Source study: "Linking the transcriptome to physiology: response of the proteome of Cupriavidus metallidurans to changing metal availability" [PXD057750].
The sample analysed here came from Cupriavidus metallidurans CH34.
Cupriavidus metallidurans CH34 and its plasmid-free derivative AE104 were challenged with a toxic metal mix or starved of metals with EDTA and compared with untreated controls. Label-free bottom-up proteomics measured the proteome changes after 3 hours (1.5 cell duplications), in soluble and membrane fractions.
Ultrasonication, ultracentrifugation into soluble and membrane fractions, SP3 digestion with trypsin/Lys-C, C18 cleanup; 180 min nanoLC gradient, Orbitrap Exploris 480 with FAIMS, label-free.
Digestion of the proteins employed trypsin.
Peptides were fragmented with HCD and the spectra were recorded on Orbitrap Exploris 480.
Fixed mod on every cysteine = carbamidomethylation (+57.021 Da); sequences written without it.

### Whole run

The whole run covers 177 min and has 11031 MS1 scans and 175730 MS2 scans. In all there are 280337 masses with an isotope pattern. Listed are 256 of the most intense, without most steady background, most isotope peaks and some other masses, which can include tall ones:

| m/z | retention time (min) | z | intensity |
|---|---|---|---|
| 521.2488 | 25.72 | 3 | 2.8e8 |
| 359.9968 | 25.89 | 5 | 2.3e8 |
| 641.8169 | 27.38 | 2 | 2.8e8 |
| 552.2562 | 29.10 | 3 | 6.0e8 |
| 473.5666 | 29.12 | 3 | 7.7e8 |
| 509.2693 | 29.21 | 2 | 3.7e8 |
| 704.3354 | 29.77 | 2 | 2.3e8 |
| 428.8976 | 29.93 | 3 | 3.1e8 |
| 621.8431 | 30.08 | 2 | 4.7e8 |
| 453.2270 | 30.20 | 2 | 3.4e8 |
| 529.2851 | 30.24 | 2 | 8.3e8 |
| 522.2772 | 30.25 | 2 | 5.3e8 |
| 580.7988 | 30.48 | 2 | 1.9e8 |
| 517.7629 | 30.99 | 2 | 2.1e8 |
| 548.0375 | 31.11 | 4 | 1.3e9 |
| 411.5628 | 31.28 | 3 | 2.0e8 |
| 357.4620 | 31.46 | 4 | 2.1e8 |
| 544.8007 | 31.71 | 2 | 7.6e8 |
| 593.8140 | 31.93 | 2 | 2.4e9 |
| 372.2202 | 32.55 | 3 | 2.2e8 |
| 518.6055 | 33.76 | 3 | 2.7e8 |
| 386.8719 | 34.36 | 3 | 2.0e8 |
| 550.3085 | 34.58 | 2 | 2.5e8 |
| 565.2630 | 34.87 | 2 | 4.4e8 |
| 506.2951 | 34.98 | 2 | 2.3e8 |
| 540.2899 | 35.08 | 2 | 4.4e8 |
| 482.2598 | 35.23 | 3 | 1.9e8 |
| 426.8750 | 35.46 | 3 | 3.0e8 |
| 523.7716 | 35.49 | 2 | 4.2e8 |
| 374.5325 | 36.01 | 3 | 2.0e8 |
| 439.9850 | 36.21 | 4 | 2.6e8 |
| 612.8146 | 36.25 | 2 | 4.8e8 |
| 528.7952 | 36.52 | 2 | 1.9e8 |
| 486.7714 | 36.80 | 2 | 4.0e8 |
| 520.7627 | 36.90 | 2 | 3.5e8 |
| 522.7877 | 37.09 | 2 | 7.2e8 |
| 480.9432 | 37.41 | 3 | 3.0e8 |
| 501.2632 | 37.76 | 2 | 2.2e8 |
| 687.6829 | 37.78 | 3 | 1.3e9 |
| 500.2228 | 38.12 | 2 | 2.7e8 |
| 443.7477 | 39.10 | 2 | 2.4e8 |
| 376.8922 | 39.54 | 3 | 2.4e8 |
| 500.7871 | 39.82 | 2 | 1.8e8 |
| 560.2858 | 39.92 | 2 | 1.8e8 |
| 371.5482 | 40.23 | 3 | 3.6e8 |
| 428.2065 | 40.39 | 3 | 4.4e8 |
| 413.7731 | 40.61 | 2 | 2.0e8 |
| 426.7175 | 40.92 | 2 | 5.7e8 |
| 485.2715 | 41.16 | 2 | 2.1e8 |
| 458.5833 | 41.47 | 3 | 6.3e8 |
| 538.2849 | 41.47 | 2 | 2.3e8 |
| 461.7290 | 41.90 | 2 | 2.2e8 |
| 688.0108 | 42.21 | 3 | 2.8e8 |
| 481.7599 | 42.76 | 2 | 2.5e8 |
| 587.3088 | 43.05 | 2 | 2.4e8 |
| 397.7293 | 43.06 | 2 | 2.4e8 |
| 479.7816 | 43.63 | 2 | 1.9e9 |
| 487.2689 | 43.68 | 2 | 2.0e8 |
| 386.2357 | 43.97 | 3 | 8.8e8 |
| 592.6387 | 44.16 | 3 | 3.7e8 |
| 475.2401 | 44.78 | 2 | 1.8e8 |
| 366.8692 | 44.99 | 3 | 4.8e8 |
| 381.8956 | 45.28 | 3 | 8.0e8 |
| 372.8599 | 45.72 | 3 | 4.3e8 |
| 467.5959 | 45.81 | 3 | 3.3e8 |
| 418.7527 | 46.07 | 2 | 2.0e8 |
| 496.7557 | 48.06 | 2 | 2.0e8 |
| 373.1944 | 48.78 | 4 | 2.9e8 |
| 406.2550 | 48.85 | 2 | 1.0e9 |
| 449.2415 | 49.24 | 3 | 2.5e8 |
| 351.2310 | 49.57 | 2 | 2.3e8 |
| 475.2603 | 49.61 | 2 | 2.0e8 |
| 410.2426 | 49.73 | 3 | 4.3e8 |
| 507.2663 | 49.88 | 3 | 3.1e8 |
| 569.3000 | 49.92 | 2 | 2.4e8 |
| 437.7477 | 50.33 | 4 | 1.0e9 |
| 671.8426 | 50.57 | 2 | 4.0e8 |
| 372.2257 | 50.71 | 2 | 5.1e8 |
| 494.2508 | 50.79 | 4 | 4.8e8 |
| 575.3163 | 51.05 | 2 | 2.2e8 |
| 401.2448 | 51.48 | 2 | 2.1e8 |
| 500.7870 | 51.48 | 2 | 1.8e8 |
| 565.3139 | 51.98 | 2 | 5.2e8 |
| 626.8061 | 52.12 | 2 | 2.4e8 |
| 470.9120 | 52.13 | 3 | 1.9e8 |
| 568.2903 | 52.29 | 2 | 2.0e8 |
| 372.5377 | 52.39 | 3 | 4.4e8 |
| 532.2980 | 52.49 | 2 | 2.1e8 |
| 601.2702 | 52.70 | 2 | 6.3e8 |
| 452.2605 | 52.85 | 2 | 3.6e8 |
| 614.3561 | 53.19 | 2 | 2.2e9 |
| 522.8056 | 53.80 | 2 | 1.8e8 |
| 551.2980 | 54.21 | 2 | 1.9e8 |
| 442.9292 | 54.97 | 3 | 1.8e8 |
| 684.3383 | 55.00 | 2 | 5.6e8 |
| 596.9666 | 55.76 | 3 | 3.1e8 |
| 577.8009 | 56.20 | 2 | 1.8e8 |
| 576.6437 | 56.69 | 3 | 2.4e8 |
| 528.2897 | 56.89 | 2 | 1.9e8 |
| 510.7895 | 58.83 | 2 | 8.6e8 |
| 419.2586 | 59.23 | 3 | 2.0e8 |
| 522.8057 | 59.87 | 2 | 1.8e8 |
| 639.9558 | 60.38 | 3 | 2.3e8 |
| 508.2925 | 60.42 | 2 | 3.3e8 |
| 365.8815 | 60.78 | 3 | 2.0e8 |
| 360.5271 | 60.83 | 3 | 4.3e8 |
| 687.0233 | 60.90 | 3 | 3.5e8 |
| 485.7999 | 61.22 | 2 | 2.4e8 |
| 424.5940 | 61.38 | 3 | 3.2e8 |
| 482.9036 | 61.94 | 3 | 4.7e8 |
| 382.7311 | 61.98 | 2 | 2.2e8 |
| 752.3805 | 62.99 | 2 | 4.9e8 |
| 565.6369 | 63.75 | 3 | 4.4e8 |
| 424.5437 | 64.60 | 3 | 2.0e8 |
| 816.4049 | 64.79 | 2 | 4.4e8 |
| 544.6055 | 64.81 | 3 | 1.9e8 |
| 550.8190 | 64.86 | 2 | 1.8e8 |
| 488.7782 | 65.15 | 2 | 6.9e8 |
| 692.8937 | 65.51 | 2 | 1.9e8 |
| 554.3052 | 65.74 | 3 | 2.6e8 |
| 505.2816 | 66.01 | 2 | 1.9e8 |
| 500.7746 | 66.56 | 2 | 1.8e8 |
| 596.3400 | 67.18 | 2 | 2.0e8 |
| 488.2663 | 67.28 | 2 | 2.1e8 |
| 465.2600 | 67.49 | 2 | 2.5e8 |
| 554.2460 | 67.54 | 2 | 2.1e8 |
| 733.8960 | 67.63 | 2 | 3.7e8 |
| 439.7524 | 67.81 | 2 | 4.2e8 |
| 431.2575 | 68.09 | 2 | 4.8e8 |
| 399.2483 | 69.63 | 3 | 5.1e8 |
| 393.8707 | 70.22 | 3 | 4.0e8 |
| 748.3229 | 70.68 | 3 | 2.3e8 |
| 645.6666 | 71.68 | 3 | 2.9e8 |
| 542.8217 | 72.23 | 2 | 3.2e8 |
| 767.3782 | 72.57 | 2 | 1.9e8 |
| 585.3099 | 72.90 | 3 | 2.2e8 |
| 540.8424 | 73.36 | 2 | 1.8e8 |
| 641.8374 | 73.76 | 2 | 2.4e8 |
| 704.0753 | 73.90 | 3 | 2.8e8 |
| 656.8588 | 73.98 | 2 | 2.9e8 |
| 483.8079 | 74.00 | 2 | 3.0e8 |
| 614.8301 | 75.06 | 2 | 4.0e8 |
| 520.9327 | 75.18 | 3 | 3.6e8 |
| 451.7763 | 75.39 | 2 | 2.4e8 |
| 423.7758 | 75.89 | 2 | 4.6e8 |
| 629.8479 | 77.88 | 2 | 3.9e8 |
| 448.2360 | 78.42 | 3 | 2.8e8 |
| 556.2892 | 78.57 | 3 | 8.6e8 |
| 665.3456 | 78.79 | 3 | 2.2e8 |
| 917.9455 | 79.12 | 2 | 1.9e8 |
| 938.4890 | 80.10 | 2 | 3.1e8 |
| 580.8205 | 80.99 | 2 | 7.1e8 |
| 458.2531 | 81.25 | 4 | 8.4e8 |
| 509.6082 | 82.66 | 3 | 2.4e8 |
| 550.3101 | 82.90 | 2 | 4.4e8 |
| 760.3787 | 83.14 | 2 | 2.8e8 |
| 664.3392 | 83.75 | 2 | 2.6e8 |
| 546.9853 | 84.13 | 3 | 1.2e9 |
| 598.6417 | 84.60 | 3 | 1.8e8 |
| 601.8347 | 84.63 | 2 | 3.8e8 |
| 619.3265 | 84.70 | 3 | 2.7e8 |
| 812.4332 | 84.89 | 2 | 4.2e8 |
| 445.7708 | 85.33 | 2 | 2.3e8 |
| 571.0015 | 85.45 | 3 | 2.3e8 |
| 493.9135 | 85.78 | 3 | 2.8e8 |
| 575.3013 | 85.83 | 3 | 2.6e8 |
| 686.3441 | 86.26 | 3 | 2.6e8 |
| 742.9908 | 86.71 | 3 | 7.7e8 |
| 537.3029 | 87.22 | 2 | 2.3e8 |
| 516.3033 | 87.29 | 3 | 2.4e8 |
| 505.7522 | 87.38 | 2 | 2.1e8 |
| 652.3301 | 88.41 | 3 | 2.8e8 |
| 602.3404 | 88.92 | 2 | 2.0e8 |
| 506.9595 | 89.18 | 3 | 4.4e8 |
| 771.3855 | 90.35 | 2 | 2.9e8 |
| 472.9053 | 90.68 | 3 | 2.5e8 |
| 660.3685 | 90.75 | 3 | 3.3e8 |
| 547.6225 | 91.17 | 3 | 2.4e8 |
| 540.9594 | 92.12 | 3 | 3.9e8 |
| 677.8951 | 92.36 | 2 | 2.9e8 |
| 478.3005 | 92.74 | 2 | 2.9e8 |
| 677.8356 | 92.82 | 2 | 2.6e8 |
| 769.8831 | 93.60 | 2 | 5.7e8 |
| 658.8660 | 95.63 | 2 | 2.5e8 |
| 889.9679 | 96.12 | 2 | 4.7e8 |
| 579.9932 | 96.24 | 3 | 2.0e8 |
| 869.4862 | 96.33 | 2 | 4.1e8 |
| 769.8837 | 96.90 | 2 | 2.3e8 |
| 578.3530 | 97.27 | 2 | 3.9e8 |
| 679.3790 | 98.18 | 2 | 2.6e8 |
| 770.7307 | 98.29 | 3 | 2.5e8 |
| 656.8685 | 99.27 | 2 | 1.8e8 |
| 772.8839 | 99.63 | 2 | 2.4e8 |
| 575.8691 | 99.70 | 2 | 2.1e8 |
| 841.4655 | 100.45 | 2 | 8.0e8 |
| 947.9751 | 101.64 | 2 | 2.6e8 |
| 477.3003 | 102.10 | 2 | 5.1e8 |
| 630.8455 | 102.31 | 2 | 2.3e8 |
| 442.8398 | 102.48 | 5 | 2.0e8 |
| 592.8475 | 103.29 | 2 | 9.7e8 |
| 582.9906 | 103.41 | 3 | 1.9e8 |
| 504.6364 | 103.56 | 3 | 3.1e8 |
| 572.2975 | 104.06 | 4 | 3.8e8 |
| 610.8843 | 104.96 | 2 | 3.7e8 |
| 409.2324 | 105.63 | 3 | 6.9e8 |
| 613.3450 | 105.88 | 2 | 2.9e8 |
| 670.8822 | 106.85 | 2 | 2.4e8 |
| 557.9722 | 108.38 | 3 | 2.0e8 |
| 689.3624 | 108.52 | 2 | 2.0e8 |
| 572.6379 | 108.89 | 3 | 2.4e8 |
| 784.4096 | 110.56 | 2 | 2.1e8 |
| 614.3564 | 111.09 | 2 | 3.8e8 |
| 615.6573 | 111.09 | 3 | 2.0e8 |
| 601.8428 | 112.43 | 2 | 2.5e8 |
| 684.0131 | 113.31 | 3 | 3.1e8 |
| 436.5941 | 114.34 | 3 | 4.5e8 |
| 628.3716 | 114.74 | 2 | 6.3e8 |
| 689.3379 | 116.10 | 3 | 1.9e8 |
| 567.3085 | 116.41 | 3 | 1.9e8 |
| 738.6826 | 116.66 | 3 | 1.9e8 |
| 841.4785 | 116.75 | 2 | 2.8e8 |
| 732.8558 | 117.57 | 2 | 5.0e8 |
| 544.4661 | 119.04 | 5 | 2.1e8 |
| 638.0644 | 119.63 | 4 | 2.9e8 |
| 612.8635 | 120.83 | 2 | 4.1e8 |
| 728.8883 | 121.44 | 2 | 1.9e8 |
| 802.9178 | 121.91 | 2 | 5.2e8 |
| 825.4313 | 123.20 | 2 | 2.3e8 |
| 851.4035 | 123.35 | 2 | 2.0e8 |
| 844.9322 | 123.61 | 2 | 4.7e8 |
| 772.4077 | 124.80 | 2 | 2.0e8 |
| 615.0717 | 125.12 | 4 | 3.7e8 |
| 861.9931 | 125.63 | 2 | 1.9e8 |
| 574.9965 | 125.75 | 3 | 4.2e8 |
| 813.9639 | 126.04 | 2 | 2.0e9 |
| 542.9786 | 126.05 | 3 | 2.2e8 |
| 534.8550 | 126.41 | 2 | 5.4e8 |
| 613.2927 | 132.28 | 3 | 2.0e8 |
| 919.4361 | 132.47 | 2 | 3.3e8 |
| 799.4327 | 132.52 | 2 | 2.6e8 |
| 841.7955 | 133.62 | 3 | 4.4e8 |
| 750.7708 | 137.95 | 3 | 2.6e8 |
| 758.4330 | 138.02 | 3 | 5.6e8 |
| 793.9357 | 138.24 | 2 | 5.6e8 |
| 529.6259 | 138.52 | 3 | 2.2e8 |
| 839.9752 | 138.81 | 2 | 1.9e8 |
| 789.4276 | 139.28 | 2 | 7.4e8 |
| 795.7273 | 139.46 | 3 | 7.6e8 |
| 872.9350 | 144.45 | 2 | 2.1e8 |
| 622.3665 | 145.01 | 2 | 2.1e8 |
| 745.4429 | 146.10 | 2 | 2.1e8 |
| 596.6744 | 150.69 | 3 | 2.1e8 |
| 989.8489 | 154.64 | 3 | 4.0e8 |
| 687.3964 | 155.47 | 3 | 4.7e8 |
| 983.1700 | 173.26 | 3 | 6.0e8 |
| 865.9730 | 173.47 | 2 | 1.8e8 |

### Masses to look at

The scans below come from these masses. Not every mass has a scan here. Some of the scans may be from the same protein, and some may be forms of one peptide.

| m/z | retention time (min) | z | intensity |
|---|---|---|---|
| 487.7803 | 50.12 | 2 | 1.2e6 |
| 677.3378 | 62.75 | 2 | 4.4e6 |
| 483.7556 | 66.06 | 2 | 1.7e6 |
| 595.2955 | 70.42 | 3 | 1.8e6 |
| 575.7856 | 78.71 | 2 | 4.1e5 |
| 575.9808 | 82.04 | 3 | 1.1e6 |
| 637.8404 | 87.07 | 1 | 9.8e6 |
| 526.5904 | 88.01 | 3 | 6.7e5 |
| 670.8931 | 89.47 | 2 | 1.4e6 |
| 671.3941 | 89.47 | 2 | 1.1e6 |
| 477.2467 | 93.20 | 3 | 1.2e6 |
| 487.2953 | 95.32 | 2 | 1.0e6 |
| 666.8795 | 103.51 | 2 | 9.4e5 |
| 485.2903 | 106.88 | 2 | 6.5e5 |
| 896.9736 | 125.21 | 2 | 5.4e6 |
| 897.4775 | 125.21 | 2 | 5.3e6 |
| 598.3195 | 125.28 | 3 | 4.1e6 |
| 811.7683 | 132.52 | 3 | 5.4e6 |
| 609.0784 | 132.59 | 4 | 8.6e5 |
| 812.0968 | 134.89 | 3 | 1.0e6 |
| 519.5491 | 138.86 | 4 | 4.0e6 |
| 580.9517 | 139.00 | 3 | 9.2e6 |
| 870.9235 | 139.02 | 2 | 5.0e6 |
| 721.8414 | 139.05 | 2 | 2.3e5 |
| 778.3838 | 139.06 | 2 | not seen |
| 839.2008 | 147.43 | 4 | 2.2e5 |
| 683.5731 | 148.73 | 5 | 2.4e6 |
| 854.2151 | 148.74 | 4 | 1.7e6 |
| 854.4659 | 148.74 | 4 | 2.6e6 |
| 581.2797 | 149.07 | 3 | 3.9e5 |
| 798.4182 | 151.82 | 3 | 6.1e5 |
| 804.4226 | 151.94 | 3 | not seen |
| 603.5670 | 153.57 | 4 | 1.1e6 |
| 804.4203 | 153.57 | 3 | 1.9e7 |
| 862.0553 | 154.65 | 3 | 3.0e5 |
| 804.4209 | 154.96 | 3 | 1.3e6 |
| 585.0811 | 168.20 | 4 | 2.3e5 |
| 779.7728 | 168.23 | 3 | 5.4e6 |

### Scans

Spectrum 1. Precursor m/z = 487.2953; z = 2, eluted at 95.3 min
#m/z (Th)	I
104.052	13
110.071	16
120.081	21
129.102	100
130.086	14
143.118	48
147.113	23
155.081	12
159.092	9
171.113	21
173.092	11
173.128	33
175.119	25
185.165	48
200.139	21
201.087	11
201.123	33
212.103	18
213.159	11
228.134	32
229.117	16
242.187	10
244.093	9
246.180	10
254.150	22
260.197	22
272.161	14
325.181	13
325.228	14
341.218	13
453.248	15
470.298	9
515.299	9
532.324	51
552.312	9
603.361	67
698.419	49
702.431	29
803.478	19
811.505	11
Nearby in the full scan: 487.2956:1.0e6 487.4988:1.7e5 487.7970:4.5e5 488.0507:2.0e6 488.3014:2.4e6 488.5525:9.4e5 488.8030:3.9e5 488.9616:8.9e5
Rank 1: GLTVAPLFR
Reliability: 99%
Fragment annotation:
mz,ion
603.36,y5
532.32,y4
143.12,a2
702.43,y6
175.12,y1
254.15,b3-H2O
171.11,b2
120.08,immonium F
803.48,y7
272.16,b3
515.30,y4-NH3

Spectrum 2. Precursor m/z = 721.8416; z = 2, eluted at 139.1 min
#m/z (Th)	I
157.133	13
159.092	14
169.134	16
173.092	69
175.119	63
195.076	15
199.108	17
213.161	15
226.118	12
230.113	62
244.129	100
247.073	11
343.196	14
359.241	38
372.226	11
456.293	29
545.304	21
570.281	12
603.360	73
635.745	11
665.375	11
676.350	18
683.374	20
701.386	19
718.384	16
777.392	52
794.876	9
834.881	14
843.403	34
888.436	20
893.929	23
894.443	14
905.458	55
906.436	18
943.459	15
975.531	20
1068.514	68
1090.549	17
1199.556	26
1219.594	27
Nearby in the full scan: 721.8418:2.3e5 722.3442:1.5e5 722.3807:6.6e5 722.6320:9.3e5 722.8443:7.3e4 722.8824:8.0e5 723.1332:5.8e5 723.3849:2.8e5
Rank 1: TAAMYQTMADALR
Reliability: 99%
Fragment annotation:
mz,ion
244.13,b3
173.09,b2
1068.51,y9
175.12,y1
230.11,int. QT
905.46,y8
777.39,y7
359.24,y3
1199.56,y10
545.30,y5
676.35,y6
226.12,b3-H2O

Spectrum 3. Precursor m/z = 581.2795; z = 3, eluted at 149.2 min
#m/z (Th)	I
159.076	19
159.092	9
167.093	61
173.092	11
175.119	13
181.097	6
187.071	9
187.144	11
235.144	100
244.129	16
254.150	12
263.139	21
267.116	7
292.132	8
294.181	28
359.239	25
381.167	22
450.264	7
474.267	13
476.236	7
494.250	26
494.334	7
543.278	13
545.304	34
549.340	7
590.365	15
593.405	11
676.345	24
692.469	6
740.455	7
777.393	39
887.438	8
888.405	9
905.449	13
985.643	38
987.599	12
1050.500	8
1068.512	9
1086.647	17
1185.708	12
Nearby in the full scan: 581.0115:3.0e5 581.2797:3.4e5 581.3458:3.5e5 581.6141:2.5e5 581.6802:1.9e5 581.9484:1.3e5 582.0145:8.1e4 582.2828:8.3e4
Compared with scan 2, the neutral mass is about 299.15 Da heavier. Recurring here: that scan's y1, y3, y5, y6, y7, y8 and y9. Moved by the same mass: scan 2's b3 to 543.28 (b6 here).
Rank 1: N[Deamidated]AITAAMYQTMADALR
Reliability: 95%
Fragment annotation:
mz,ion
777.39,y7
545.30,y5
359.24,y3
676.35,y6
159.08,a2
244.13,int. TAA
474.27,y4
543.28,b6
175.12,y1
905.45,y8
1068.51,y9
187.07,b2
887.44,y8-H2O
1050.50,y9-H2O

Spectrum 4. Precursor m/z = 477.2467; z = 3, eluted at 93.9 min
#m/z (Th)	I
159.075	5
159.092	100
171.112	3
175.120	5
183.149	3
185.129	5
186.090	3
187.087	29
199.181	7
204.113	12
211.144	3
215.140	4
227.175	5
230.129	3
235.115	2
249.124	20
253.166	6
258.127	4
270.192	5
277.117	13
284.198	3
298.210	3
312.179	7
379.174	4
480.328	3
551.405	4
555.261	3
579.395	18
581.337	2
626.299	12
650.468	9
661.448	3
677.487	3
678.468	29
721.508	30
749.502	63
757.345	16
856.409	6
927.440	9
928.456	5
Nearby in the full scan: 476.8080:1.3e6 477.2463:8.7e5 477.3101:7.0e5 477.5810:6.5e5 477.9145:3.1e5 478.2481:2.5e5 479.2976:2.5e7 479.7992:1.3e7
Rank 1: FEILAVMANEHR
Reliability: 99%
Fragment annotation:
mz,ion
249.12,a2
757.35,y6
277.12,b2
626.30,y5
927.44,y8
312.18,y2
856.41,y7
175.12,y1
379.17,y6 2+
284.20,int. LAV
298.21,int. ILA
555.26,y4

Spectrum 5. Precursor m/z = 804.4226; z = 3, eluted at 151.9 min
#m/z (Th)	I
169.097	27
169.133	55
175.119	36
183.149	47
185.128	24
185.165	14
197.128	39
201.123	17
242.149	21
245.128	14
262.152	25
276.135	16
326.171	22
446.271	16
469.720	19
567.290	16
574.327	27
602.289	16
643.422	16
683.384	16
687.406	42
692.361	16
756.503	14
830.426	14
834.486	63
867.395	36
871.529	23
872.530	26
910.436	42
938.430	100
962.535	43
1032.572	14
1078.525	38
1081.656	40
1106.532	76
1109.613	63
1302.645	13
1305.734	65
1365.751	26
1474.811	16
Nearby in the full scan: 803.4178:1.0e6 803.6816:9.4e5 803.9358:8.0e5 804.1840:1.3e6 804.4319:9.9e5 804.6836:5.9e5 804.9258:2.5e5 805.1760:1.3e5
Rank 1: RPPTN[Deamidated]GADGAPAPVFQFLQAISR
Reliability: 95%
Fragment annotation:
mz,ion
938.43,b10
1106.53,b12
1305.73,y11
834.49,y7
1109.61,y9
169.13,int. PV-CO
962.54,y8
910.44,a10
687.41,y6
197.13,int. PV
1078.53,a12
175.12,y1
867.40,b9
169.10,int. AP
574.33,y5
262.15,y2
185.13,int. AI
242.15,int. LQ
469.72,b10 2+
201.12,int. IS
276.14,int. FQ
602.29,b13 2+
446.27,y4
567.29,b5
245.13,y2-NH3
1302.65,b14

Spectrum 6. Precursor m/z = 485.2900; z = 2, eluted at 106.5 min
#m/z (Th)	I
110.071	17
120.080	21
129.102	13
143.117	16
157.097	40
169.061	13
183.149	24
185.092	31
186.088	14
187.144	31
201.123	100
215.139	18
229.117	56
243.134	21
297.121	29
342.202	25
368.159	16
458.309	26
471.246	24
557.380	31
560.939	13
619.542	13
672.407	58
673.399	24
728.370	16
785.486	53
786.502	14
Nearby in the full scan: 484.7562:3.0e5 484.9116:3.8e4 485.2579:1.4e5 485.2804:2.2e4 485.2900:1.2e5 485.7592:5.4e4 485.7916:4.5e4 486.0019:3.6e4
Rank 1: SPLDVILGR
Reliability: 99%
Fragment annotation:
mz,ion
672.41,y6
785.49,y7
157.10,a2
185.09,b2
557.38,y5
458.31,y4

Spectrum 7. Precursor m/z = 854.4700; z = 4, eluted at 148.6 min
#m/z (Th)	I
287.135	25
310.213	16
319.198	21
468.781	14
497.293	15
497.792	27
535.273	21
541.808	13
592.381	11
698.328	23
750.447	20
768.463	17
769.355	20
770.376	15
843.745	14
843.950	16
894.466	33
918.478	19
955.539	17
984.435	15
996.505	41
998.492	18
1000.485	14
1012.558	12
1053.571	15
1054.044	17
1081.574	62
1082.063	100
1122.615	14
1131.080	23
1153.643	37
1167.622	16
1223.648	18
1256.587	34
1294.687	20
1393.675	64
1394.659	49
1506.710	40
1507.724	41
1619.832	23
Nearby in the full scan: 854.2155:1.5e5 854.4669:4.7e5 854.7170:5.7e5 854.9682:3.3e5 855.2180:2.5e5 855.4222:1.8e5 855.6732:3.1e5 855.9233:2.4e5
Rank 1: ATKPIVASVSGAAVGIGTTLLLHCDLVYASETAK at M+1
Reliability: 90%
Fragment annotation:
mz,ion
1081.57,y20 2+
1507.72,y13 M+1
996.51,y18 2+
1506.71,y13
1153.64,b13
1256.59,y11
497.79,b11-H2O 2+ M+1
287.14,int. SGAA
1619.83,y14
1131.08,y21 2+
535.27,y5
319.20,y3
750.45,b8-H2O
768.46,b8
310.21,int. PIV
497.29,b11-H2O 2+
468.78,b10-H2O 2+
541.81,b12 2+
592.38,b6-H2O

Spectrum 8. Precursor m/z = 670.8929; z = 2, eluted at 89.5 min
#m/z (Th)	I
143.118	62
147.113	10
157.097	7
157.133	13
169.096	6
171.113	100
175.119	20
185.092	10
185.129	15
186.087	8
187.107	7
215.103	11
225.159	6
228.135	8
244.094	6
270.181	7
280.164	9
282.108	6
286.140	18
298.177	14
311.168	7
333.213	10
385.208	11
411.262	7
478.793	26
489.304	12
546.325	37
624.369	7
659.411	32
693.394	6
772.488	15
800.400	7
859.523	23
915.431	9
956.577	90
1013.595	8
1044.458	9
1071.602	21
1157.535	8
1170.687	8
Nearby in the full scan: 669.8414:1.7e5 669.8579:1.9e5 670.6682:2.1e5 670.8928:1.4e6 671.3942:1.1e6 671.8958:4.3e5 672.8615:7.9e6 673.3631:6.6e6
Rank 1: VAVDPSLIGGVSVK
Reliability: 99%
Fragment annotation:
mz,ion
171.11,b2
956.58,y10
143.12,a2
546.33,y6
659.41,y7
478.79,y10 2+
859.52,y9
1071.60,y11
286.14,int. AVD
772.49,y8
298.18,int. PSL
489.30,y5
215.10,int. VD
385.21,b4
333.21,y3
147.11,y1
185.09,int. PS
280.16,int. PSL-H2O
228.14,int. IGG
187.11,int. VS
411.26,int. PSLI
157.10,int. GV
270.18,b3
169.10,int. VS-H2O

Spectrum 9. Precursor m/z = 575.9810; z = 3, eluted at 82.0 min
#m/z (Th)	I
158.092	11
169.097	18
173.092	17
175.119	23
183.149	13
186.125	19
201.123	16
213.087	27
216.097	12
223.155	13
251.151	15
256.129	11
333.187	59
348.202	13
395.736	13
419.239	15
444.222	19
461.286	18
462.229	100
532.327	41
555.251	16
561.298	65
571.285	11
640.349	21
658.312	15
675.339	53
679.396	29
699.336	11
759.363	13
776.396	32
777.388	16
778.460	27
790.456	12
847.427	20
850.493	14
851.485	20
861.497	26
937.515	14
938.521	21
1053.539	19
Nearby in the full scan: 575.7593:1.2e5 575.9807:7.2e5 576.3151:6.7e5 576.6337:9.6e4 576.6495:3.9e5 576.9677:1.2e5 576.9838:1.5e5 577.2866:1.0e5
Rank 1: APIHLFVTATNVETGR
Reliability: 99%
Fragment annotation:
mz,ion
462.23,y4
561.30,y5
333.19,y3
675.34,y6
532.33,b5
776.40,y7
679.40,b6
778.46,b7
861.50,b8-H2O
175.12,y1
847.43,y8
444.22,y4-H2O
169.10,b2
461.29,int. PIHL
173.09,int. TA
201.12,int. VT
658.31,y6-NH3
251.15,int. IH
419.24,b4
223.16,int. IH-CO
759.36,y7-NH3
348.20,int. PIH
216.10,int. TN
158.09,y1-NH3

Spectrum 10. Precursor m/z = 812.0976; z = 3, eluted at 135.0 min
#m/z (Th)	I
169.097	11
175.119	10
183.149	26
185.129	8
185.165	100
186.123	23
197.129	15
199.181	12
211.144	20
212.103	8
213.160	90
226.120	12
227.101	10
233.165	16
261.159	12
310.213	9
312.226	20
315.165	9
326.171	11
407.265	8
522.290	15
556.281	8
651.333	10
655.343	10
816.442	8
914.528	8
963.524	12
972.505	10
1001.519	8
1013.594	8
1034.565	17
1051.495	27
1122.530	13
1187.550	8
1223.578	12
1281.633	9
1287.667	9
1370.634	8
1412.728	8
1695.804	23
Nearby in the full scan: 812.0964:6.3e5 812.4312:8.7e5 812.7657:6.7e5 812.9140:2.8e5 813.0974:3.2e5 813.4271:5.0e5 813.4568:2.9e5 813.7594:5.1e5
Rank 1: VIVIEGKPEVFTAGN[Deamidated]DIEDFLK
Reliability: 85%
Fragment annotation:
mz,ion
185.17,a2
213.16,b2
1051.50,y9
186.12,int. GK
1695.80,y15
312.23,b3
233.17,int. FL-CO
522.29,y4
1122.53,y10
261.16,int. FL
1223.58,y11
326.17,y5 2+
651.33,y5
227.10,int. PE
315.17,int. EGK
407.27,y3
1370.63,y12

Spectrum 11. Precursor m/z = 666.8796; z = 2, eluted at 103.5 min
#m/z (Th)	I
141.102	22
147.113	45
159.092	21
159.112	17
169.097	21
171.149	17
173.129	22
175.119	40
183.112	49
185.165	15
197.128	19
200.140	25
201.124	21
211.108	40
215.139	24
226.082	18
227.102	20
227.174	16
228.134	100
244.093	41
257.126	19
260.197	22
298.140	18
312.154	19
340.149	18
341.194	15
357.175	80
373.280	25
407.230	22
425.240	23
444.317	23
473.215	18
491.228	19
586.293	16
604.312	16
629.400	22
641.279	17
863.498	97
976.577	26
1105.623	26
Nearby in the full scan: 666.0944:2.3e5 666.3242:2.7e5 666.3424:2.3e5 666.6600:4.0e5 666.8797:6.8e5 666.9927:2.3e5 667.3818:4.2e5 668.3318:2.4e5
Rank 1: LNEISFNAALLK
Reliability: 99%
Fragment annotation:
mz,ion
228.13,b2
863.50,y8
357.18,b3
183.11,int. IS-H2O
147.11,y1
244.09,int. NE
211.11,b2-NH3
1105.62,y10
976.58,y9
373.28,y3
200.14,a2
444.32,y4
629.40,y6
260.20,y2
173.13,int. IS-CO
201.12,int. IS
257.13,int. NAA
340.15,b3-NH3
226.08,int. NE-H2O
227.17,int. LL

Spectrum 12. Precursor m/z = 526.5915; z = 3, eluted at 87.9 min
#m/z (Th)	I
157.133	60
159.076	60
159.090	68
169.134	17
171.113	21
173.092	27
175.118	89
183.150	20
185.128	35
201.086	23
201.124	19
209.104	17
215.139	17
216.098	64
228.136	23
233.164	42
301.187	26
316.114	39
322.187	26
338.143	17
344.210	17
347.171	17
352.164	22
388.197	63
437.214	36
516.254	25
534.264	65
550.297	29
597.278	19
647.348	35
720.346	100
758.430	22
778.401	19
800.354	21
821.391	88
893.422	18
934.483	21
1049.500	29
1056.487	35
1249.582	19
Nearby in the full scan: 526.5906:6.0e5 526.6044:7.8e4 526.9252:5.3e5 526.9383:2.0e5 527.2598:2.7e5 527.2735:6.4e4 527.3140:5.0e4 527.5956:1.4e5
Rank 1: AIEAHYDMPLFDR
Reliability: 90%
Fragment annotation:
mz,ion
175.12,y1
157.13,a2
437.21,y3
185.13,b2
1056.49,y8
647.35,y5
550.30,y4
800.35,b7
597.28,y9 2+
778.40,y6
893.42,y7
338.14,int. EAH

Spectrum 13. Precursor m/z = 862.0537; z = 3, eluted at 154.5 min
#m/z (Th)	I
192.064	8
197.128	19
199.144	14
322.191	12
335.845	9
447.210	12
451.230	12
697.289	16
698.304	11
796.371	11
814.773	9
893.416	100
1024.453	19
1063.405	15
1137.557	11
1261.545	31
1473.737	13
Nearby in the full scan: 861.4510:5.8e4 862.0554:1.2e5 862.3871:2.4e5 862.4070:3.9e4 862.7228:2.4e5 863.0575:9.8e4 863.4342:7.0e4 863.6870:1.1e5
Rank 1: VVLECHTCFDWLMPVMDEFR
Reliability: 90%
Fragment annotation:
mz,ion
893.42,y7
1261.55,b10
1024.45,y8
197.13,int. PV
697.29,y5
199.14,b2
451.23,y3
322.19,y2
447.21,y7 2+
1137.56,y9
796.37,y6

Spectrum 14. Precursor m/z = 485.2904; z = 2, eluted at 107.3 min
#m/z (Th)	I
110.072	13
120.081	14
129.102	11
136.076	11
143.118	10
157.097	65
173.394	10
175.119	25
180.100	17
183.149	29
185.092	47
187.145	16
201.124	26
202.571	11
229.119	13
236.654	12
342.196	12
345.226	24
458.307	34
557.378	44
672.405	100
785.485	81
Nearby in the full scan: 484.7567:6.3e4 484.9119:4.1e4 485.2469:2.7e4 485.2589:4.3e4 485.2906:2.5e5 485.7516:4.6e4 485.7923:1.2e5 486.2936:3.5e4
The same precursor as scan 6. The peaks in common include scan 6's b2, y4, y5, y6 and y7.
Rank 1: SPLDVILGR
Reliability: 99%
Fragment annotation:
mz,ion
672.41,y6
785.49,y7
157.10,a2
185.09,b2
557.38,y5
458.31,y4
201.12,int. LD-CO
175.12,y1
345.23,y3
229.12,int. LD

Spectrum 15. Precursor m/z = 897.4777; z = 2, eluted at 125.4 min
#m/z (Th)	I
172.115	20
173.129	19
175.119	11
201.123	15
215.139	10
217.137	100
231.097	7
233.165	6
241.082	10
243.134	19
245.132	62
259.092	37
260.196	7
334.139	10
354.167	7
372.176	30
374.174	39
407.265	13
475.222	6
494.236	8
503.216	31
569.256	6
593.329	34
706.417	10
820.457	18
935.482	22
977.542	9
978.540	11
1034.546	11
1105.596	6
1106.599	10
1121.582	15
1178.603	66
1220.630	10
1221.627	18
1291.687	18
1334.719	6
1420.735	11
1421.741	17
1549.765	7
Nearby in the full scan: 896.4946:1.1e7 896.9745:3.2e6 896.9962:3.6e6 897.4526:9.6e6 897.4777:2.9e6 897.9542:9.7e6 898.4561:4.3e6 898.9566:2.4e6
Rank 1: SIATSIDQGVLTIGFDR at M+1
Reliability: 90%
Fragment annotation:
mz,ion
173.13,a2
1221.63,y11 M+1
1421.74,y13 M+1
201.12,b2
175.12,y1
978.54,y9 M+1
1420.74,y13
1106.60,y10 M+1
1220.63,y11
977.54,y9
494.24,y4
1105.60,y10

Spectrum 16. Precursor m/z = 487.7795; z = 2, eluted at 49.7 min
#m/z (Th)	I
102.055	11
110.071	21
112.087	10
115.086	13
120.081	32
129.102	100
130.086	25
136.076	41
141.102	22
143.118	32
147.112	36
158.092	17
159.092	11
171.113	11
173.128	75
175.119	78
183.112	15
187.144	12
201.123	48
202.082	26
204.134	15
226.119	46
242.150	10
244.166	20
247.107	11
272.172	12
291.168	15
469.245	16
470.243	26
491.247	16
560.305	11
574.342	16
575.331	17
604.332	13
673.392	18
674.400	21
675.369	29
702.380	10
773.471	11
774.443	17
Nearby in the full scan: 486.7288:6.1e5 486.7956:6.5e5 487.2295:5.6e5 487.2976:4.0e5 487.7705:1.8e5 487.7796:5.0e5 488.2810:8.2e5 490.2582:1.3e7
Rank 1: SLVAIAESGK
Reliability: 99%
Fragment annotation:
mz,ion
129.10,y1-H2O
173.13,a2
201.12,b2
147.11,y1
675.37,y7
130.09,y1-NH3
774.44,y8
491.25,y5
291.17,y3
204.13,y2
183.11,b2-H2O
604.33,y6
102.06,immonium E

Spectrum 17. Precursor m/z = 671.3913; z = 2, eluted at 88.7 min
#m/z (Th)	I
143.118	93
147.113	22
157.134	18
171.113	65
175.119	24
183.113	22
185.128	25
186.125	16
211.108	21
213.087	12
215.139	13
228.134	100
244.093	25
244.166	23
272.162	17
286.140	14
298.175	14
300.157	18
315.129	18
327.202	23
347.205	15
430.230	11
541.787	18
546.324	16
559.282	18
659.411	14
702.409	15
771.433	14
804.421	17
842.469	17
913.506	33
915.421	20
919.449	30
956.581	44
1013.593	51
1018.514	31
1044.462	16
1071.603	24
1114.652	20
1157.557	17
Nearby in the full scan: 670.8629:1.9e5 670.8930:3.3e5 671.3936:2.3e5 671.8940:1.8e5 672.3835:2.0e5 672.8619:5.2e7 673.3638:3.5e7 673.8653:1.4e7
Rank 1: VAVDPSLIGGVSVK at M+1
Reliability: 85%
Not ruled out: VQTPTLSIVVER, probability 10%
The fragments do not clearly separate these candidates.
Fragment annotation (top candidate):
mz,ion
228.13,int. IGG
143.12,a2
171.11,b2
956.58,y10
1071.60,y11
327.20,int. IGGV
147.11,y1
546.32,y6
298.18,int. PSL
659.41,y7
286.14,int. AVD

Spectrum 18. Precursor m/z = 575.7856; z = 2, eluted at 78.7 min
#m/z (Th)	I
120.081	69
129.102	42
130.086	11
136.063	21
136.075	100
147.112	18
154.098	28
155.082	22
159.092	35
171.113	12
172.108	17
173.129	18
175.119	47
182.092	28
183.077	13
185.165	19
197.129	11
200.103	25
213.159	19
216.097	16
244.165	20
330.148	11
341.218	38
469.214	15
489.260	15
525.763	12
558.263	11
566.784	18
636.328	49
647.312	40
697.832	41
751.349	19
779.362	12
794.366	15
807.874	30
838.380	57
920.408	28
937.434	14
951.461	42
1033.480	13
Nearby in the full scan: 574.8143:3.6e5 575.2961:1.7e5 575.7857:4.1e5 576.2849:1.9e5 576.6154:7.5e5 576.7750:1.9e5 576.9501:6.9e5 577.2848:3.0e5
Rank 1: QALSDFWQR
Reliability: 99%
Fragment annotation:
mz,ion
120.08,immonium F
838.38,y6
636.33,y4
175.12,y1
951.46,y7
159.09,immonium W
182.09,b2-H2O
200.10,b2
751.35,y5
566.78,precursor-H2O 2+
172.11,a2
489.26,y3
183.08,b2-NH3

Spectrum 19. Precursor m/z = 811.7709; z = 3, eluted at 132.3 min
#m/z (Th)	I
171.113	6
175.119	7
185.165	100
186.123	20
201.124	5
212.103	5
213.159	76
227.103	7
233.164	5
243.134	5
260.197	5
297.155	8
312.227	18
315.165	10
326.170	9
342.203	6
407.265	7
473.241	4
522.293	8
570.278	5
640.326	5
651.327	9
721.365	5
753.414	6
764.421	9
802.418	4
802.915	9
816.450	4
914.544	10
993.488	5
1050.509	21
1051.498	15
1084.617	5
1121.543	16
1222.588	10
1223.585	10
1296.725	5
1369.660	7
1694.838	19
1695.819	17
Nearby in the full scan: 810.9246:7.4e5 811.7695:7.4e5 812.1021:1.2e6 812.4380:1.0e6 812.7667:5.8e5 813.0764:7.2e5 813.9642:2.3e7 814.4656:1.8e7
Against scan 10, this peptide measures about 0.98 Da lighter. Recurring here: scan 10's b2, b3, y3, y4, y5 and y5 2+. Moved by the same mass: that scan's y9 to 1050.51, y10 to 1121.54, y11 to 1222.59, y12 to 1369.66, y15 to 1694.84.
Rank 1: VIVIEGKPEVFTAGNDIEDFLK
Reliability: 99%
Fragment annotation:
mz,ion
185.17,a2
213.16,b2
1050.51,y9
186.12,int. GK
1694.84,y15
312.23,b3
1121.54,y10
1223.59,y11 M+1
1222.59,y11
315.17,int. EGK
651.33,y5
326.17,y5 2+
764.42,y6
297.16,int. EGK-H2O
522.29,y4
227.10,int. PE
407.27,y3
1369.66,y12
342.20,int. VIE
243.13,int. IE
260.20,y2
993.49,y8
473.24,int. PEVF

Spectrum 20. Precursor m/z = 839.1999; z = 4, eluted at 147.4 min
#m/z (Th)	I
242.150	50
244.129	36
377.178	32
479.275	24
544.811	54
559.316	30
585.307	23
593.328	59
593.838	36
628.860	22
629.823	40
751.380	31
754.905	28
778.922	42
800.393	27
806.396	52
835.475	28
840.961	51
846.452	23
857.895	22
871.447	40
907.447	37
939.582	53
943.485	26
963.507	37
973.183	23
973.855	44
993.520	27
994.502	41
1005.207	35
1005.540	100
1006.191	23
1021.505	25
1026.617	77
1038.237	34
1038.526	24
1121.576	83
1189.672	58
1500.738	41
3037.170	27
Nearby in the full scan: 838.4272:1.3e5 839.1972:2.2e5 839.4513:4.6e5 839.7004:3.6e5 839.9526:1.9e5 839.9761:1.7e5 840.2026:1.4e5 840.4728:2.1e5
Rank 1: TAAPPPGREPLLIDLALQGGGAHGAFTWGVLDR
Reliability: 90%
Fragment annotation:
mz,ion
1005.54,y29 3+ M+1
1121.58,y10
806.40,y16-NH3 2+
1500.74,y15
871.45,y17 2+
629.82,y11 2+
963.51,y19 2+
244.13,b3
1005.21,y29 3+
559.32,y5
993.52,y8
846.45,y7

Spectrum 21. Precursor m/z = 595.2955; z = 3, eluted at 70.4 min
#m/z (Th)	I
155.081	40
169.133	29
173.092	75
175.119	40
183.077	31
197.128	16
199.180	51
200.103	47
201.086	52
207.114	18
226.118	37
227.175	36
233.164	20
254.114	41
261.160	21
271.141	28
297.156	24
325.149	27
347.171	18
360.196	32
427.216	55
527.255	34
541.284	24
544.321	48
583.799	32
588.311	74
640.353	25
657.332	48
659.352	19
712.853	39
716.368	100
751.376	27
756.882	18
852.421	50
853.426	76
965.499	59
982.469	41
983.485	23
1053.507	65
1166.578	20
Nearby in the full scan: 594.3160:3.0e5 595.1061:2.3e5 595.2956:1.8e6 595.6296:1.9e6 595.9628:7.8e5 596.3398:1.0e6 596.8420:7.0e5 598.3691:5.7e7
Rank 1: EAAAQFLAEHGDALGQR
Reliability: 99%
Fragment annotation:
mz,ion
716.37,y7
853.43,y8
173.09,a2
1053.51,y10
427.22,y8 2+
201.09,b2
544.32,y5
657.33,y12 2+
200.10,int. AQ
254.11,b3-H2O
982.47,y9
175.12,y1
527.26,y10 2+
583.80,y11 2+
360.20,y3
183.08,b2-H2O
271.14,int. AAQ
325.15,b4-H2O
261.16,int. FL
1166.58,y11
233.16,int. FL-CO
659.35,y6
756.88,y14 2+
347.17,int. AQF

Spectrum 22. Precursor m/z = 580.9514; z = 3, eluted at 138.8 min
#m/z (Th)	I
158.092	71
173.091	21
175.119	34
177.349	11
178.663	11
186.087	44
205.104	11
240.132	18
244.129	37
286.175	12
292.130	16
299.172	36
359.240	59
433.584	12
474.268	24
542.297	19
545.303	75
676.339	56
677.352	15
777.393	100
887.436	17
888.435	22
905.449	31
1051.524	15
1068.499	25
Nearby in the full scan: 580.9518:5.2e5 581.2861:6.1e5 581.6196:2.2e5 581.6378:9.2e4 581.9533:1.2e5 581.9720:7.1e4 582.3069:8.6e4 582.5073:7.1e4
Against scan 3, this peptide measures about 0.98 Da lighter. Shared peaks include scan 3's y1, y3, y4, y5, y6, y7 and y8. Moved by the same mass: scan 3's b2 to 186.09, b6 to 542.30.
Rank 1: NAITAAMYQTMADALR
Reliability: 99%
Fragment annotation:
mz,ion
777.39,y7
545.30,y5
158.09,a2
359.24,y3
676.34,y6
186.09,b2
244.13,int. TAA
299.17,b3
175.12,y1
905.45,y8
474.27,y4
888.44,y8-NH3
173.09,int. TA
542.30,b6
887.44,y8-H2O
292.13,int. YQ
286.18,int. AIT

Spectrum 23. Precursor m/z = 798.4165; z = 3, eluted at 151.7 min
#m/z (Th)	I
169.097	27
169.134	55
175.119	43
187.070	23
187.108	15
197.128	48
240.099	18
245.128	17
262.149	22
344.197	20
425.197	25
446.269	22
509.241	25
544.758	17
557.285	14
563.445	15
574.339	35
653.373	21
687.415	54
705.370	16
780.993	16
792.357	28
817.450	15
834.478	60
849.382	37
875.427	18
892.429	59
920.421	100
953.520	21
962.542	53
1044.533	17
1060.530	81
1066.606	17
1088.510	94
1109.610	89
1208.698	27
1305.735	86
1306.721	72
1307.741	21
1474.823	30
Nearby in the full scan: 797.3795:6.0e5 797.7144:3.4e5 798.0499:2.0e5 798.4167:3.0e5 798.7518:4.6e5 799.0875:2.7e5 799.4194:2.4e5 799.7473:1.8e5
Against scan 5, the neutral mass is about 18.02 Da lighter. Recurring here: scan 5's y2, y4, y5, y6, y7, y8, y9 and y11. Shifted by that mass: scan 5's b9 to 849.38, b10 to 920.42, b12 to 1088.51.
Rank 1: RPPTN[Ammonia-loss]GADGAPAPVFQFLQAISR
Reliability: 65%
Fragment annotation:
mz,ion
920.42,b10
1088.51,b12
1109.61,y9
1305.74,y11
834.48,y7
892.43,a10
169.13,int. PV-CO
687.42,y6
962.54,y8
197.13,int. PV
175.12,y1
849.38,b9
574.34,y5
792.36,b8
1208.70,y10
169.10,int. AP
509.24,b11 2+
425.20,b9 2+
187.07,int. AD
446.27,y4
262.15,y2
653.37,y11 2+
344.20,int. PVF
245.13,y2-NH3
544.76,b12 2+
817.45,y7-NH3

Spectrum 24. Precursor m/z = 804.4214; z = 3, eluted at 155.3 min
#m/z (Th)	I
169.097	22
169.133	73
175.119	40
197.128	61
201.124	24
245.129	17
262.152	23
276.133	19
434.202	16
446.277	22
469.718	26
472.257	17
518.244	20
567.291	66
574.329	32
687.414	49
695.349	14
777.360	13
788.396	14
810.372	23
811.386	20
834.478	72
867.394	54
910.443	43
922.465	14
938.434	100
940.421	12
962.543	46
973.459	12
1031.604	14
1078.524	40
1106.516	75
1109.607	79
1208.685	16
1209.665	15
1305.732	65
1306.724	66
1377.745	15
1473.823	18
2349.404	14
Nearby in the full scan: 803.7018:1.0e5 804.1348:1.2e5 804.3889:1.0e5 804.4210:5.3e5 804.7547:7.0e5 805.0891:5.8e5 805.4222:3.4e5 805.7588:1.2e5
The same precursor as scan 5, but 3 min later. Recurring here: that scan's y2, y4, y5, y6, y7, y8, y9 and y11.
Rank 1: RPPTN[Deamidated]GADGAPAPVFQFLQAISR
Reliability: 90%
Fragment annotation:
mz,ion
938.43,b10
1109.61,y9
1106.52,b12
169.13,int. PV-CO
834.48,y7
567.29,b5
1306.72,y11 M+1
1305.73,y11
197.13,int. PV
867.39,b9
687.41,y6
962.54,y8
910.44,b18-H2O 2+
1078.52,a12
175.12,y1
574.33,y5
469.72,b10 2+
201.12,int. IS
810.37,b8
262.15,y2
169.10,int. AP
446.28,y4
518.24,b11 2+
276.13,int. FQ
1473.82,y13
245.13,y2-NH3
472.26,int. PVFQ
1208.69,y10
434.20,b9 2+
695.35,b7

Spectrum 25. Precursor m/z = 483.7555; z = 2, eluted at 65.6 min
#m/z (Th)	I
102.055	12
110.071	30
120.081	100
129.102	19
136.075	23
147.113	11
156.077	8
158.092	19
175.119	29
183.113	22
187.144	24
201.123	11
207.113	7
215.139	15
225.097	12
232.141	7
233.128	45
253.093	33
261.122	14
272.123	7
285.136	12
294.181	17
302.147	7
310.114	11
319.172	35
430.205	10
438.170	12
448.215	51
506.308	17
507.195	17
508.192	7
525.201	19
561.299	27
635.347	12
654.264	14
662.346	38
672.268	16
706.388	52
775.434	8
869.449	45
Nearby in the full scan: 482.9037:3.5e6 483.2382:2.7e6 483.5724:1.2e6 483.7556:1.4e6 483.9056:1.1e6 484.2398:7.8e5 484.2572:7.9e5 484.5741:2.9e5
Rank 1: PYAEALFR
Reliability: 99%
Fragment annotation:
mz,ion
120.08,immonium F
706.39,y6
233.13,a2
869.45,y7
175.12,y1
136.08,immonium Y
158.09,y1-NH3
506.31,y4
261.12,b2
635.35,y5
102.06,immonium E
272.12,int. AEA

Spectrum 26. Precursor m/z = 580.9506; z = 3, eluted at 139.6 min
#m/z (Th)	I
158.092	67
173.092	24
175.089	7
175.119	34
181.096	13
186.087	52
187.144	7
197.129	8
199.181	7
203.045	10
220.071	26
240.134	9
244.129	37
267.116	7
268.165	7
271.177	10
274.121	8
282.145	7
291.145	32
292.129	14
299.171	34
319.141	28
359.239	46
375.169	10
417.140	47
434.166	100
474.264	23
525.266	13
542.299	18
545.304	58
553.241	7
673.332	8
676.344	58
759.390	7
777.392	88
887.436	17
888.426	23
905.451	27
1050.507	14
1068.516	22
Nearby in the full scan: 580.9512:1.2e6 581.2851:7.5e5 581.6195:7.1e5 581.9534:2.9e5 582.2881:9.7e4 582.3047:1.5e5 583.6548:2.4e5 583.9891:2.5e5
Same precursor as scan 22. The peaks in common include that scan's b6, y1, y3, y4, y5, y6, y7 and y8.
Rank 1: NAITAAMYQTMADALR
Reliability: 99%
Fragment annotation:
mz,ion
777.39,y7
158.09,a2
676.34,y6
545.30,y5
186.09,b2
359.24,y3
244.13,int. TAA
175.12,y1
299.17,b3
905.45,y8
173.09,int. TA
474.26,y4
888.43,y8-NH3
1068.52,y9
542.30,b6
887.44,y8-H2O
292.13,int. YQ
1050.51,y9-H2O
525.27,b6-NH3
271.18,a3
375.17,int. TAAM
274.12,int. AAM
673.33,b7
282.15,b3-NH3

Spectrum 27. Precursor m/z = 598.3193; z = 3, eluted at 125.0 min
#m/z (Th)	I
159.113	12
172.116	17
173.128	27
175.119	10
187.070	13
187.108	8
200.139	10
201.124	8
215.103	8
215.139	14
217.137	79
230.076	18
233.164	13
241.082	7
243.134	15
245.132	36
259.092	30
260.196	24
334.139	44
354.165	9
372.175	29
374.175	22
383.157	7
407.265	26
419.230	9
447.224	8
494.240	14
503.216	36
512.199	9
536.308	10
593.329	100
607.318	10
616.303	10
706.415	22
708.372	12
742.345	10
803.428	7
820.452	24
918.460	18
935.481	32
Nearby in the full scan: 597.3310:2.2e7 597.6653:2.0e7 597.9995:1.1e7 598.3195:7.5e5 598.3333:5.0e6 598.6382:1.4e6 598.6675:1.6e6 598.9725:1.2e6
Rank 1: SIATSIDQGVLTIGFDR
Reliability: 90%
Fragment annotation:
mz,ion
173.13,a2
494.24,y4
708.37,y6
175.12,y1
607.32,y5
201.12,b2
803.43,y7-H2O
Likely interfering peptide: MLEEIGSVDNIGEFIK, charge 3, m/z 598.64; its peaks: b2 245.13, y2 260.20, b3 374.18, y3 407.27, b4 503.22, y4 536.31, y5 593.33, b5 616.30, y6 706.42, y7 820.45, y8 935.48

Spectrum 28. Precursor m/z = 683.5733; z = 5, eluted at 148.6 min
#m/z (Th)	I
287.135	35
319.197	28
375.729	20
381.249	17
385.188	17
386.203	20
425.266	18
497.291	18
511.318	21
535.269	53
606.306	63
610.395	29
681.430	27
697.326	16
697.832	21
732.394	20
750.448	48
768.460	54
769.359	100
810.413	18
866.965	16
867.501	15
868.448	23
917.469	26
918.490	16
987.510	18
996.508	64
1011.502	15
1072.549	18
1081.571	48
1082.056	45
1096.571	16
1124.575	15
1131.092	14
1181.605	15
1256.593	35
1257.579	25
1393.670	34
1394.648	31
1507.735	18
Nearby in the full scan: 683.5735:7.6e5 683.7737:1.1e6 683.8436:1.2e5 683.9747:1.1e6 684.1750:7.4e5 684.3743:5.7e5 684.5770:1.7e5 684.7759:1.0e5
Rank 1: ATKPIVASVSGAAVGIGTTLLLHCDLVYASETAK
Reliability: 99%
Fragment annotation:
mz,ion
769.36,y7
996.51,y18 2+
606.31,y6
768.46,b8
535.27,y5
750.45,b8-H2O
1081.57,y20 2+
1256.59,y11
287.14,int. SGAA
610.40,b6
319.20,y3
681.43,b7
917.47,y16 2+
868.45,y8
511.32,b5
697.83,y12 2+ M+1
375.73,b8-H2O 2+
497.29,b11-H2O 2+
987.51,y18-H2O 2+
425.27,b9-H2O 2+
810.41,y14 2+
1072.55,y20-H2O 2+
385.19,y7 2+
381.25,int. PIVA
1096.57,y10
866.97,y15 2+
697.33,y12 2+
1131.09,y21 2+

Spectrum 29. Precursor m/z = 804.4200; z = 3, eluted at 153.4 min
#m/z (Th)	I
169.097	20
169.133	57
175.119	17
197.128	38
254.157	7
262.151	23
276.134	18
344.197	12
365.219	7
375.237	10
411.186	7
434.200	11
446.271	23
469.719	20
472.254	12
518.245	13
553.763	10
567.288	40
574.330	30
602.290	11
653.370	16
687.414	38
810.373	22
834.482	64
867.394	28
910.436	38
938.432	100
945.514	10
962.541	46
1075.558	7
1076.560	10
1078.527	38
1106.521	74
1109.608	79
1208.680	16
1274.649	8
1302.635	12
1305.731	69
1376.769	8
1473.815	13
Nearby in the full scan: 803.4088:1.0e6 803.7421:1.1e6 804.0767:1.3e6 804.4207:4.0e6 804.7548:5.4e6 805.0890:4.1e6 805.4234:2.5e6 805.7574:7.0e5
The same precursor as scan 24, but 2 min earlier. The peaks in common include scan 24's y5, y6, y7, y8, y9, y10, y11 and y13.
Rank 1: RPPTN[Deamidated]GADGAPAPVFQFLQAISR
Reliability: 95%
Fragment annotation:
mz,ion
938.43,b10
1109.61,y9
1106.52,b12
1305.73,y11
834.48,y7
169.13,int. PV-CO
962.54,y8
567.29,b5
687.41,y6
910.44,a10
197.13,int. PV
1078.53,a12
574.33,y5
867.39,b9
446.27,y4
262.15,y2
810.37,b8
469.72,b10 2+
169.10,int. AP
276.13,int. FQ
175.12,y1
1208.68,y10
653.37,y11 2+
518.25,b11 2+
1473.82,y13
472.25,int. PVFQ
344.20,int. PVF
1302.64,b14
434.20,b9 2+
602.29,b13 2+
553.76,b12 2+
945.51,y8-NH3
375.24,y3
1274.65,a14
1376.77,y12
365.22,int. PAPV
1075.56,b21 2+
411.19,int. PPTN[Deamidated]

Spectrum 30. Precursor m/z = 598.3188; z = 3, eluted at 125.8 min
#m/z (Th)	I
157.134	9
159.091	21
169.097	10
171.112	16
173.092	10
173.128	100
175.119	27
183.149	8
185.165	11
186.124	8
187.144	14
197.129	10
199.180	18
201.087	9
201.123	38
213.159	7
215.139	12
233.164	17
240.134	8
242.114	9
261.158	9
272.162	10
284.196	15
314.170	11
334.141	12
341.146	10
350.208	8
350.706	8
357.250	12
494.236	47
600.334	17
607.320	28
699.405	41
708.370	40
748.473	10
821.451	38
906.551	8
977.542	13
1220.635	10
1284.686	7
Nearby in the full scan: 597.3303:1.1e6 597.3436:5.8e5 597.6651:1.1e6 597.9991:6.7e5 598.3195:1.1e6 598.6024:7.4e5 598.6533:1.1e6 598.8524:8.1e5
The same precursor as scan 27. Shared peaks include that scan's b2, y1, y4, y5 and y6.
Rank 1: SIATSIDQGVLTIGFDR
Reliability: 99%
Fragment annotation:
mz,ion
173.13,a2
494.24,y4
708.37,y6
201.12,b2
821.45,y7
607.32,y5
175.12,y1
171.11,int. IG
187.14,int. LT-CO
977.54,y9
215.14,int. LT
185.17,int. VL-CO
1220.64,y11
272.16,b3
197.13,int. LT-H2O
173.09,int. AT
213.16,int. VL

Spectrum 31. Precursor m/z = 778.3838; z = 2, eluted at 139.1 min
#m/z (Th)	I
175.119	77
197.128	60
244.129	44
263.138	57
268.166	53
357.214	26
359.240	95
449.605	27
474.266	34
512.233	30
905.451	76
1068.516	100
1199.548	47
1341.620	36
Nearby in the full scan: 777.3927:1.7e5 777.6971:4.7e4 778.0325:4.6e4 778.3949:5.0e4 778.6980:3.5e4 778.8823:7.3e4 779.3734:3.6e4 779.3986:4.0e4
Compared with scan 2, the neutral mass is about 113.08 Da heavier. Shared peaks include scan 2's y1, y3, y8, y9 and y10. Moved by the same mass: that scan's b3 to 357.21 (b4 here).
Rank 1: ITAAMYQTMADALR
Reliability: 99%
Fragment annotation:
mz,ion
1068.52,y9
359.24,y3
175.12,y1
905.45,y8
197.13,b2-H2O
268.17,b3-H2O
1199.55,y10
244.13,int. TAA
1341.62,y12
474.27,y4
357.21,b4

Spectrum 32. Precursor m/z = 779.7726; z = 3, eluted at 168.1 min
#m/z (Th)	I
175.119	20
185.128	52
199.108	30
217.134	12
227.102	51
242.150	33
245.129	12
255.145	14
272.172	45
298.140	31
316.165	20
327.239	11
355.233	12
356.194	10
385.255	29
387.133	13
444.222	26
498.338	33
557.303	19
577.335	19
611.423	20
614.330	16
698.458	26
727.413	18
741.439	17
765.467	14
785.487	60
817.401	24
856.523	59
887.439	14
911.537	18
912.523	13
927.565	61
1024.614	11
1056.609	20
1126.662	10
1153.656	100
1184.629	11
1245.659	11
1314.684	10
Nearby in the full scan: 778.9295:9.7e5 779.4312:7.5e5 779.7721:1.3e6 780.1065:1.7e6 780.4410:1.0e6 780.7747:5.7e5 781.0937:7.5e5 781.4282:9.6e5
Rank 1: LALPFAQLGLCPEAASSLLLPR
Reliability: 99%
Fragment annotation:
mz,ion
1153.66,y11
927.57,y9
785.49,y7
856.52,y8
185.13,b2
227.10,int. PE
272.17,y2
242.15,int. QL
498.34,y4
298.14,int. PEA
199.11,int. PE-CO
385.26,y3
444.22,int. PFAQ
698.46,y6
316.17,int. PFA
175.12,y1
611.42,y5
1056.61,y10
577.34,y11 2+
911.54,b9
741.44,b7
614.33,int. PFAQLG
255.15,y2-NH3
387.13,int. CPE
245.13,int. PF
217.13,int. PF-CO
1024.61,b10
1184.63,b11

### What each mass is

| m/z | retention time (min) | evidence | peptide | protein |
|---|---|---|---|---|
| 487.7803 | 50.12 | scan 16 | SLVAIAESGK | HTH-type transcriptional regulator MetR (Q1LEK1) |
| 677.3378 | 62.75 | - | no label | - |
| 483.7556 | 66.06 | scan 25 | PYAEALFR | atpH |
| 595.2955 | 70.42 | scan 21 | EAAAQFLAEHGDALGQR | Esterase of the alpha-beta hydrolase superfamily, Patatin-like phospholipase domain protein (Q1LE74) |
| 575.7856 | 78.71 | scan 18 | QALSDFWQR | Esterase of the alpha-beta hydrolase superfamily, Patatin-like phospholipase domain protein (Q1LE74) |
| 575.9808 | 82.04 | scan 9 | APIHLFVTATNVETGR | Esterase of the alpha-beta hydrolase superfamily, Patatin-like phospholipase domain protein (Q1LE74) |
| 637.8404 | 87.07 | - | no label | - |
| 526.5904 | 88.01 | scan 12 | AIEAHYDMPLFDR | HTH-type transcriptional regulator MetR (Q1LEK1) |
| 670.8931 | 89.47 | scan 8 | VAVDPSLIGGVSVK | atpH |
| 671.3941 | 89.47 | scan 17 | VAVDPSLIGGVSVK at M+1 | atpH |
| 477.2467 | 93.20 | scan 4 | FEILAVMANEHR | HTH-type transcriptional regulator MetR (Q1LEK1) |
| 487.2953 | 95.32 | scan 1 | GLTVAPLFR | HTH-type transcriptional regulator MetR (Q1LEK1) |
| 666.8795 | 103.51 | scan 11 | LNEISFNAALLK | Esterase of the alpha-beta hydrolase superfamily, Patatin-like phospholipase domain protein (Q1LE74) |
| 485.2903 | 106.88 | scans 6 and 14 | SPLDVILGR | Esterase of the alpha-beta hydrolase superfamily, Patatin-like phospholipase domain protein (Q1LE74) |
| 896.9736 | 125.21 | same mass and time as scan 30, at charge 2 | SIATSIDQGVLTIGFDR | Enoyl-CoA hydratase/carnithine racemase (Q1LRF1) |
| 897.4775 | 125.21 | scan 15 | SIATSIDQGVLTIGFDR at M+1 | Enoyl-CoA hydratase/carnithine racemase (Q1LRF1) |
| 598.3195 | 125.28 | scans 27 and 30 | SIATSIDQGVLTIGFDR | Enoyl-CoA hydratase/carnithine racemase (Q1LRF1) |
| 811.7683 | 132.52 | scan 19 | VIVIEGKPEVFTAGNDIEDFLK | Enoyl-CoA hydratase/carnithine racemase (Q1LRF1) |
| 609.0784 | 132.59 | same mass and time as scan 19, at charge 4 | VIVIEGKPEVFTAGNDIEDFLK | Enoyl-CoA hydratase/carnithine racemase (Q1LRF1) |
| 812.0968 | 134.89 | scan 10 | VIVIEGKPEVFTAGN[Deamidated]DIEDFLK | Enoyl-CoA hydratase/carnithine racemase (Q1LRF1) |
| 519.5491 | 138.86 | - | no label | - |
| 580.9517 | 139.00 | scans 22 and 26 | NAITAAMYQTMADALR | Enoyl-CoA hydratase/carnithine racemase (Q1LRF1) |
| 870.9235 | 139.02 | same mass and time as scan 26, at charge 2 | NAITAAMYQTMADALR | Enoyl-CoA hydratase/carnithine racemase (Q1LRF1) |
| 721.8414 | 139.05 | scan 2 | TAAMYQTMADALR | Enoyl-CoA hydratase/carnithine racemase (Q1LRF1) |
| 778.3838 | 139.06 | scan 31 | ITAAMYQTMADALR | Enoyl-CoA hydratase/carnithine racemase (Q1LRF1) |
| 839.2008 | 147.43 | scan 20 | TAAPPPGREPLLIDLALQGGGAHGAFTWGVLDR | Esterase of the alpha-beta hydrolase superfamily, Patatin-like phospholipase domain protein (Q1LE74) |
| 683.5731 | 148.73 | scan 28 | ATKPIVASVSGAAVGIGTTLLLHCDLVYASETAK | Enoyl-CoA hydratase/carnithine racemase (Q1LRF1) |
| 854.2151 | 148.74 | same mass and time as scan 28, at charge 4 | ATKPIVASVSGAAVGIGTTLLLHCDLVYASETAK | Enoyl-CoA hydratase/carnithine racemase (Q1LRF1) |
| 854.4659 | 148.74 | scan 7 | ATKPIVASVSGAAVGIGTTLLLHCDLVYASETAK at M+1 | Enoyl-CoA hydratase/carnithine racemase (Q1LRF1) |
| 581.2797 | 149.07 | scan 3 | N[Deamidated]AITAAMYQTMADALR | Enoyl-CoA hydratase/carnithine racemase (Q1LRF1) |
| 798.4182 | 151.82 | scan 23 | RPPTN[Ammonia-loss]GADGAPAPVFQFLQAISR (uncertain) | Enoyl-CoA hydratase/carnithine racemase (Q1LRF1), if the peptide is right |
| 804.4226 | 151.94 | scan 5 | RPPTN[Deamidated]GADGAPAPVFQFLQAISR | Enoyl-CoA hydratase/carnithine racemase (Q1LRF1) |
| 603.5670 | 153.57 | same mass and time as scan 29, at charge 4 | RPPTN[Deamidated]GADGAPAPVFQFLQAISR | Enoyl-CoA hydratase/carnithine racemase (Q1LRF1) |
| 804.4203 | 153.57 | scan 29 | RPPTN[Deamidated]GADGAPAPVFQFLQAISR | Enoyl-CoA hydratase/carnithine racemase (Q1LRF1) |
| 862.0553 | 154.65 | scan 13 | VVLECHTCFDWLMPVMDEFR | HTH-type transcriptional regulator MetR (Q1LEK1) |
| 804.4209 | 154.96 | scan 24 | RPPTN[Deamidated]GADGAPAPVFQFLQAISR | Enoyl-CoA hydratase/carnithine racemase (Q1LRF1) |
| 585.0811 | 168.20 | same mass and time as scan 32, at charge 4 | LALPFAQLGLCPEAASSLLLPR | Enoyl-CoA hydratase/carnithine racemase (Q1LRF1) |
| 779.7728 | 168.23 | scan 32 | LALPFAQLGLCPEAASSLLLPR | Enoyl-CoA hydratase/carnithine racemase (Q1LRF1) |

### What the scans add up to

- Scans 1, 4, 12, 13 and 16: 5 peptides of HTH-type transcriptional regulator MetR (Rmet_4563, Q1LEK1). These scans cover residues 9-18, 39-51, 96-115 and 155-175 of its 307 residues.
- Scans 2, 3, 5, 7, 10, 15, 19, 22, 24, 26, 27, 28, 29, 30, 31 and 32: 8 peptides of Enoyl-CoA hydratase/carnithine racemase (Rmet_0389, Q1LRF1). These scans cover residues 2-18, 23-38 and 48-148 of its 258 residues. Scan 23 may belong here too.
- Scans 6, 9, 11, 14, 18, 20 and 21: 6 peptides of Esterase of the alpha-beta hydrolase superfamily, Patatin-like phospholipase domain protein (Rmet_4690, Q1LE74). These scans cover residues 7-39, 78-86, 99-107, 155-170, 251-262 and 322-338 of its 350 residues.
- Scans 8, 17 and 25: 2 peptides of ATP synthase subunit delta (atpH, Q1LHK7). These scans cover residues 10-17 and 144-157 of its 180 residues.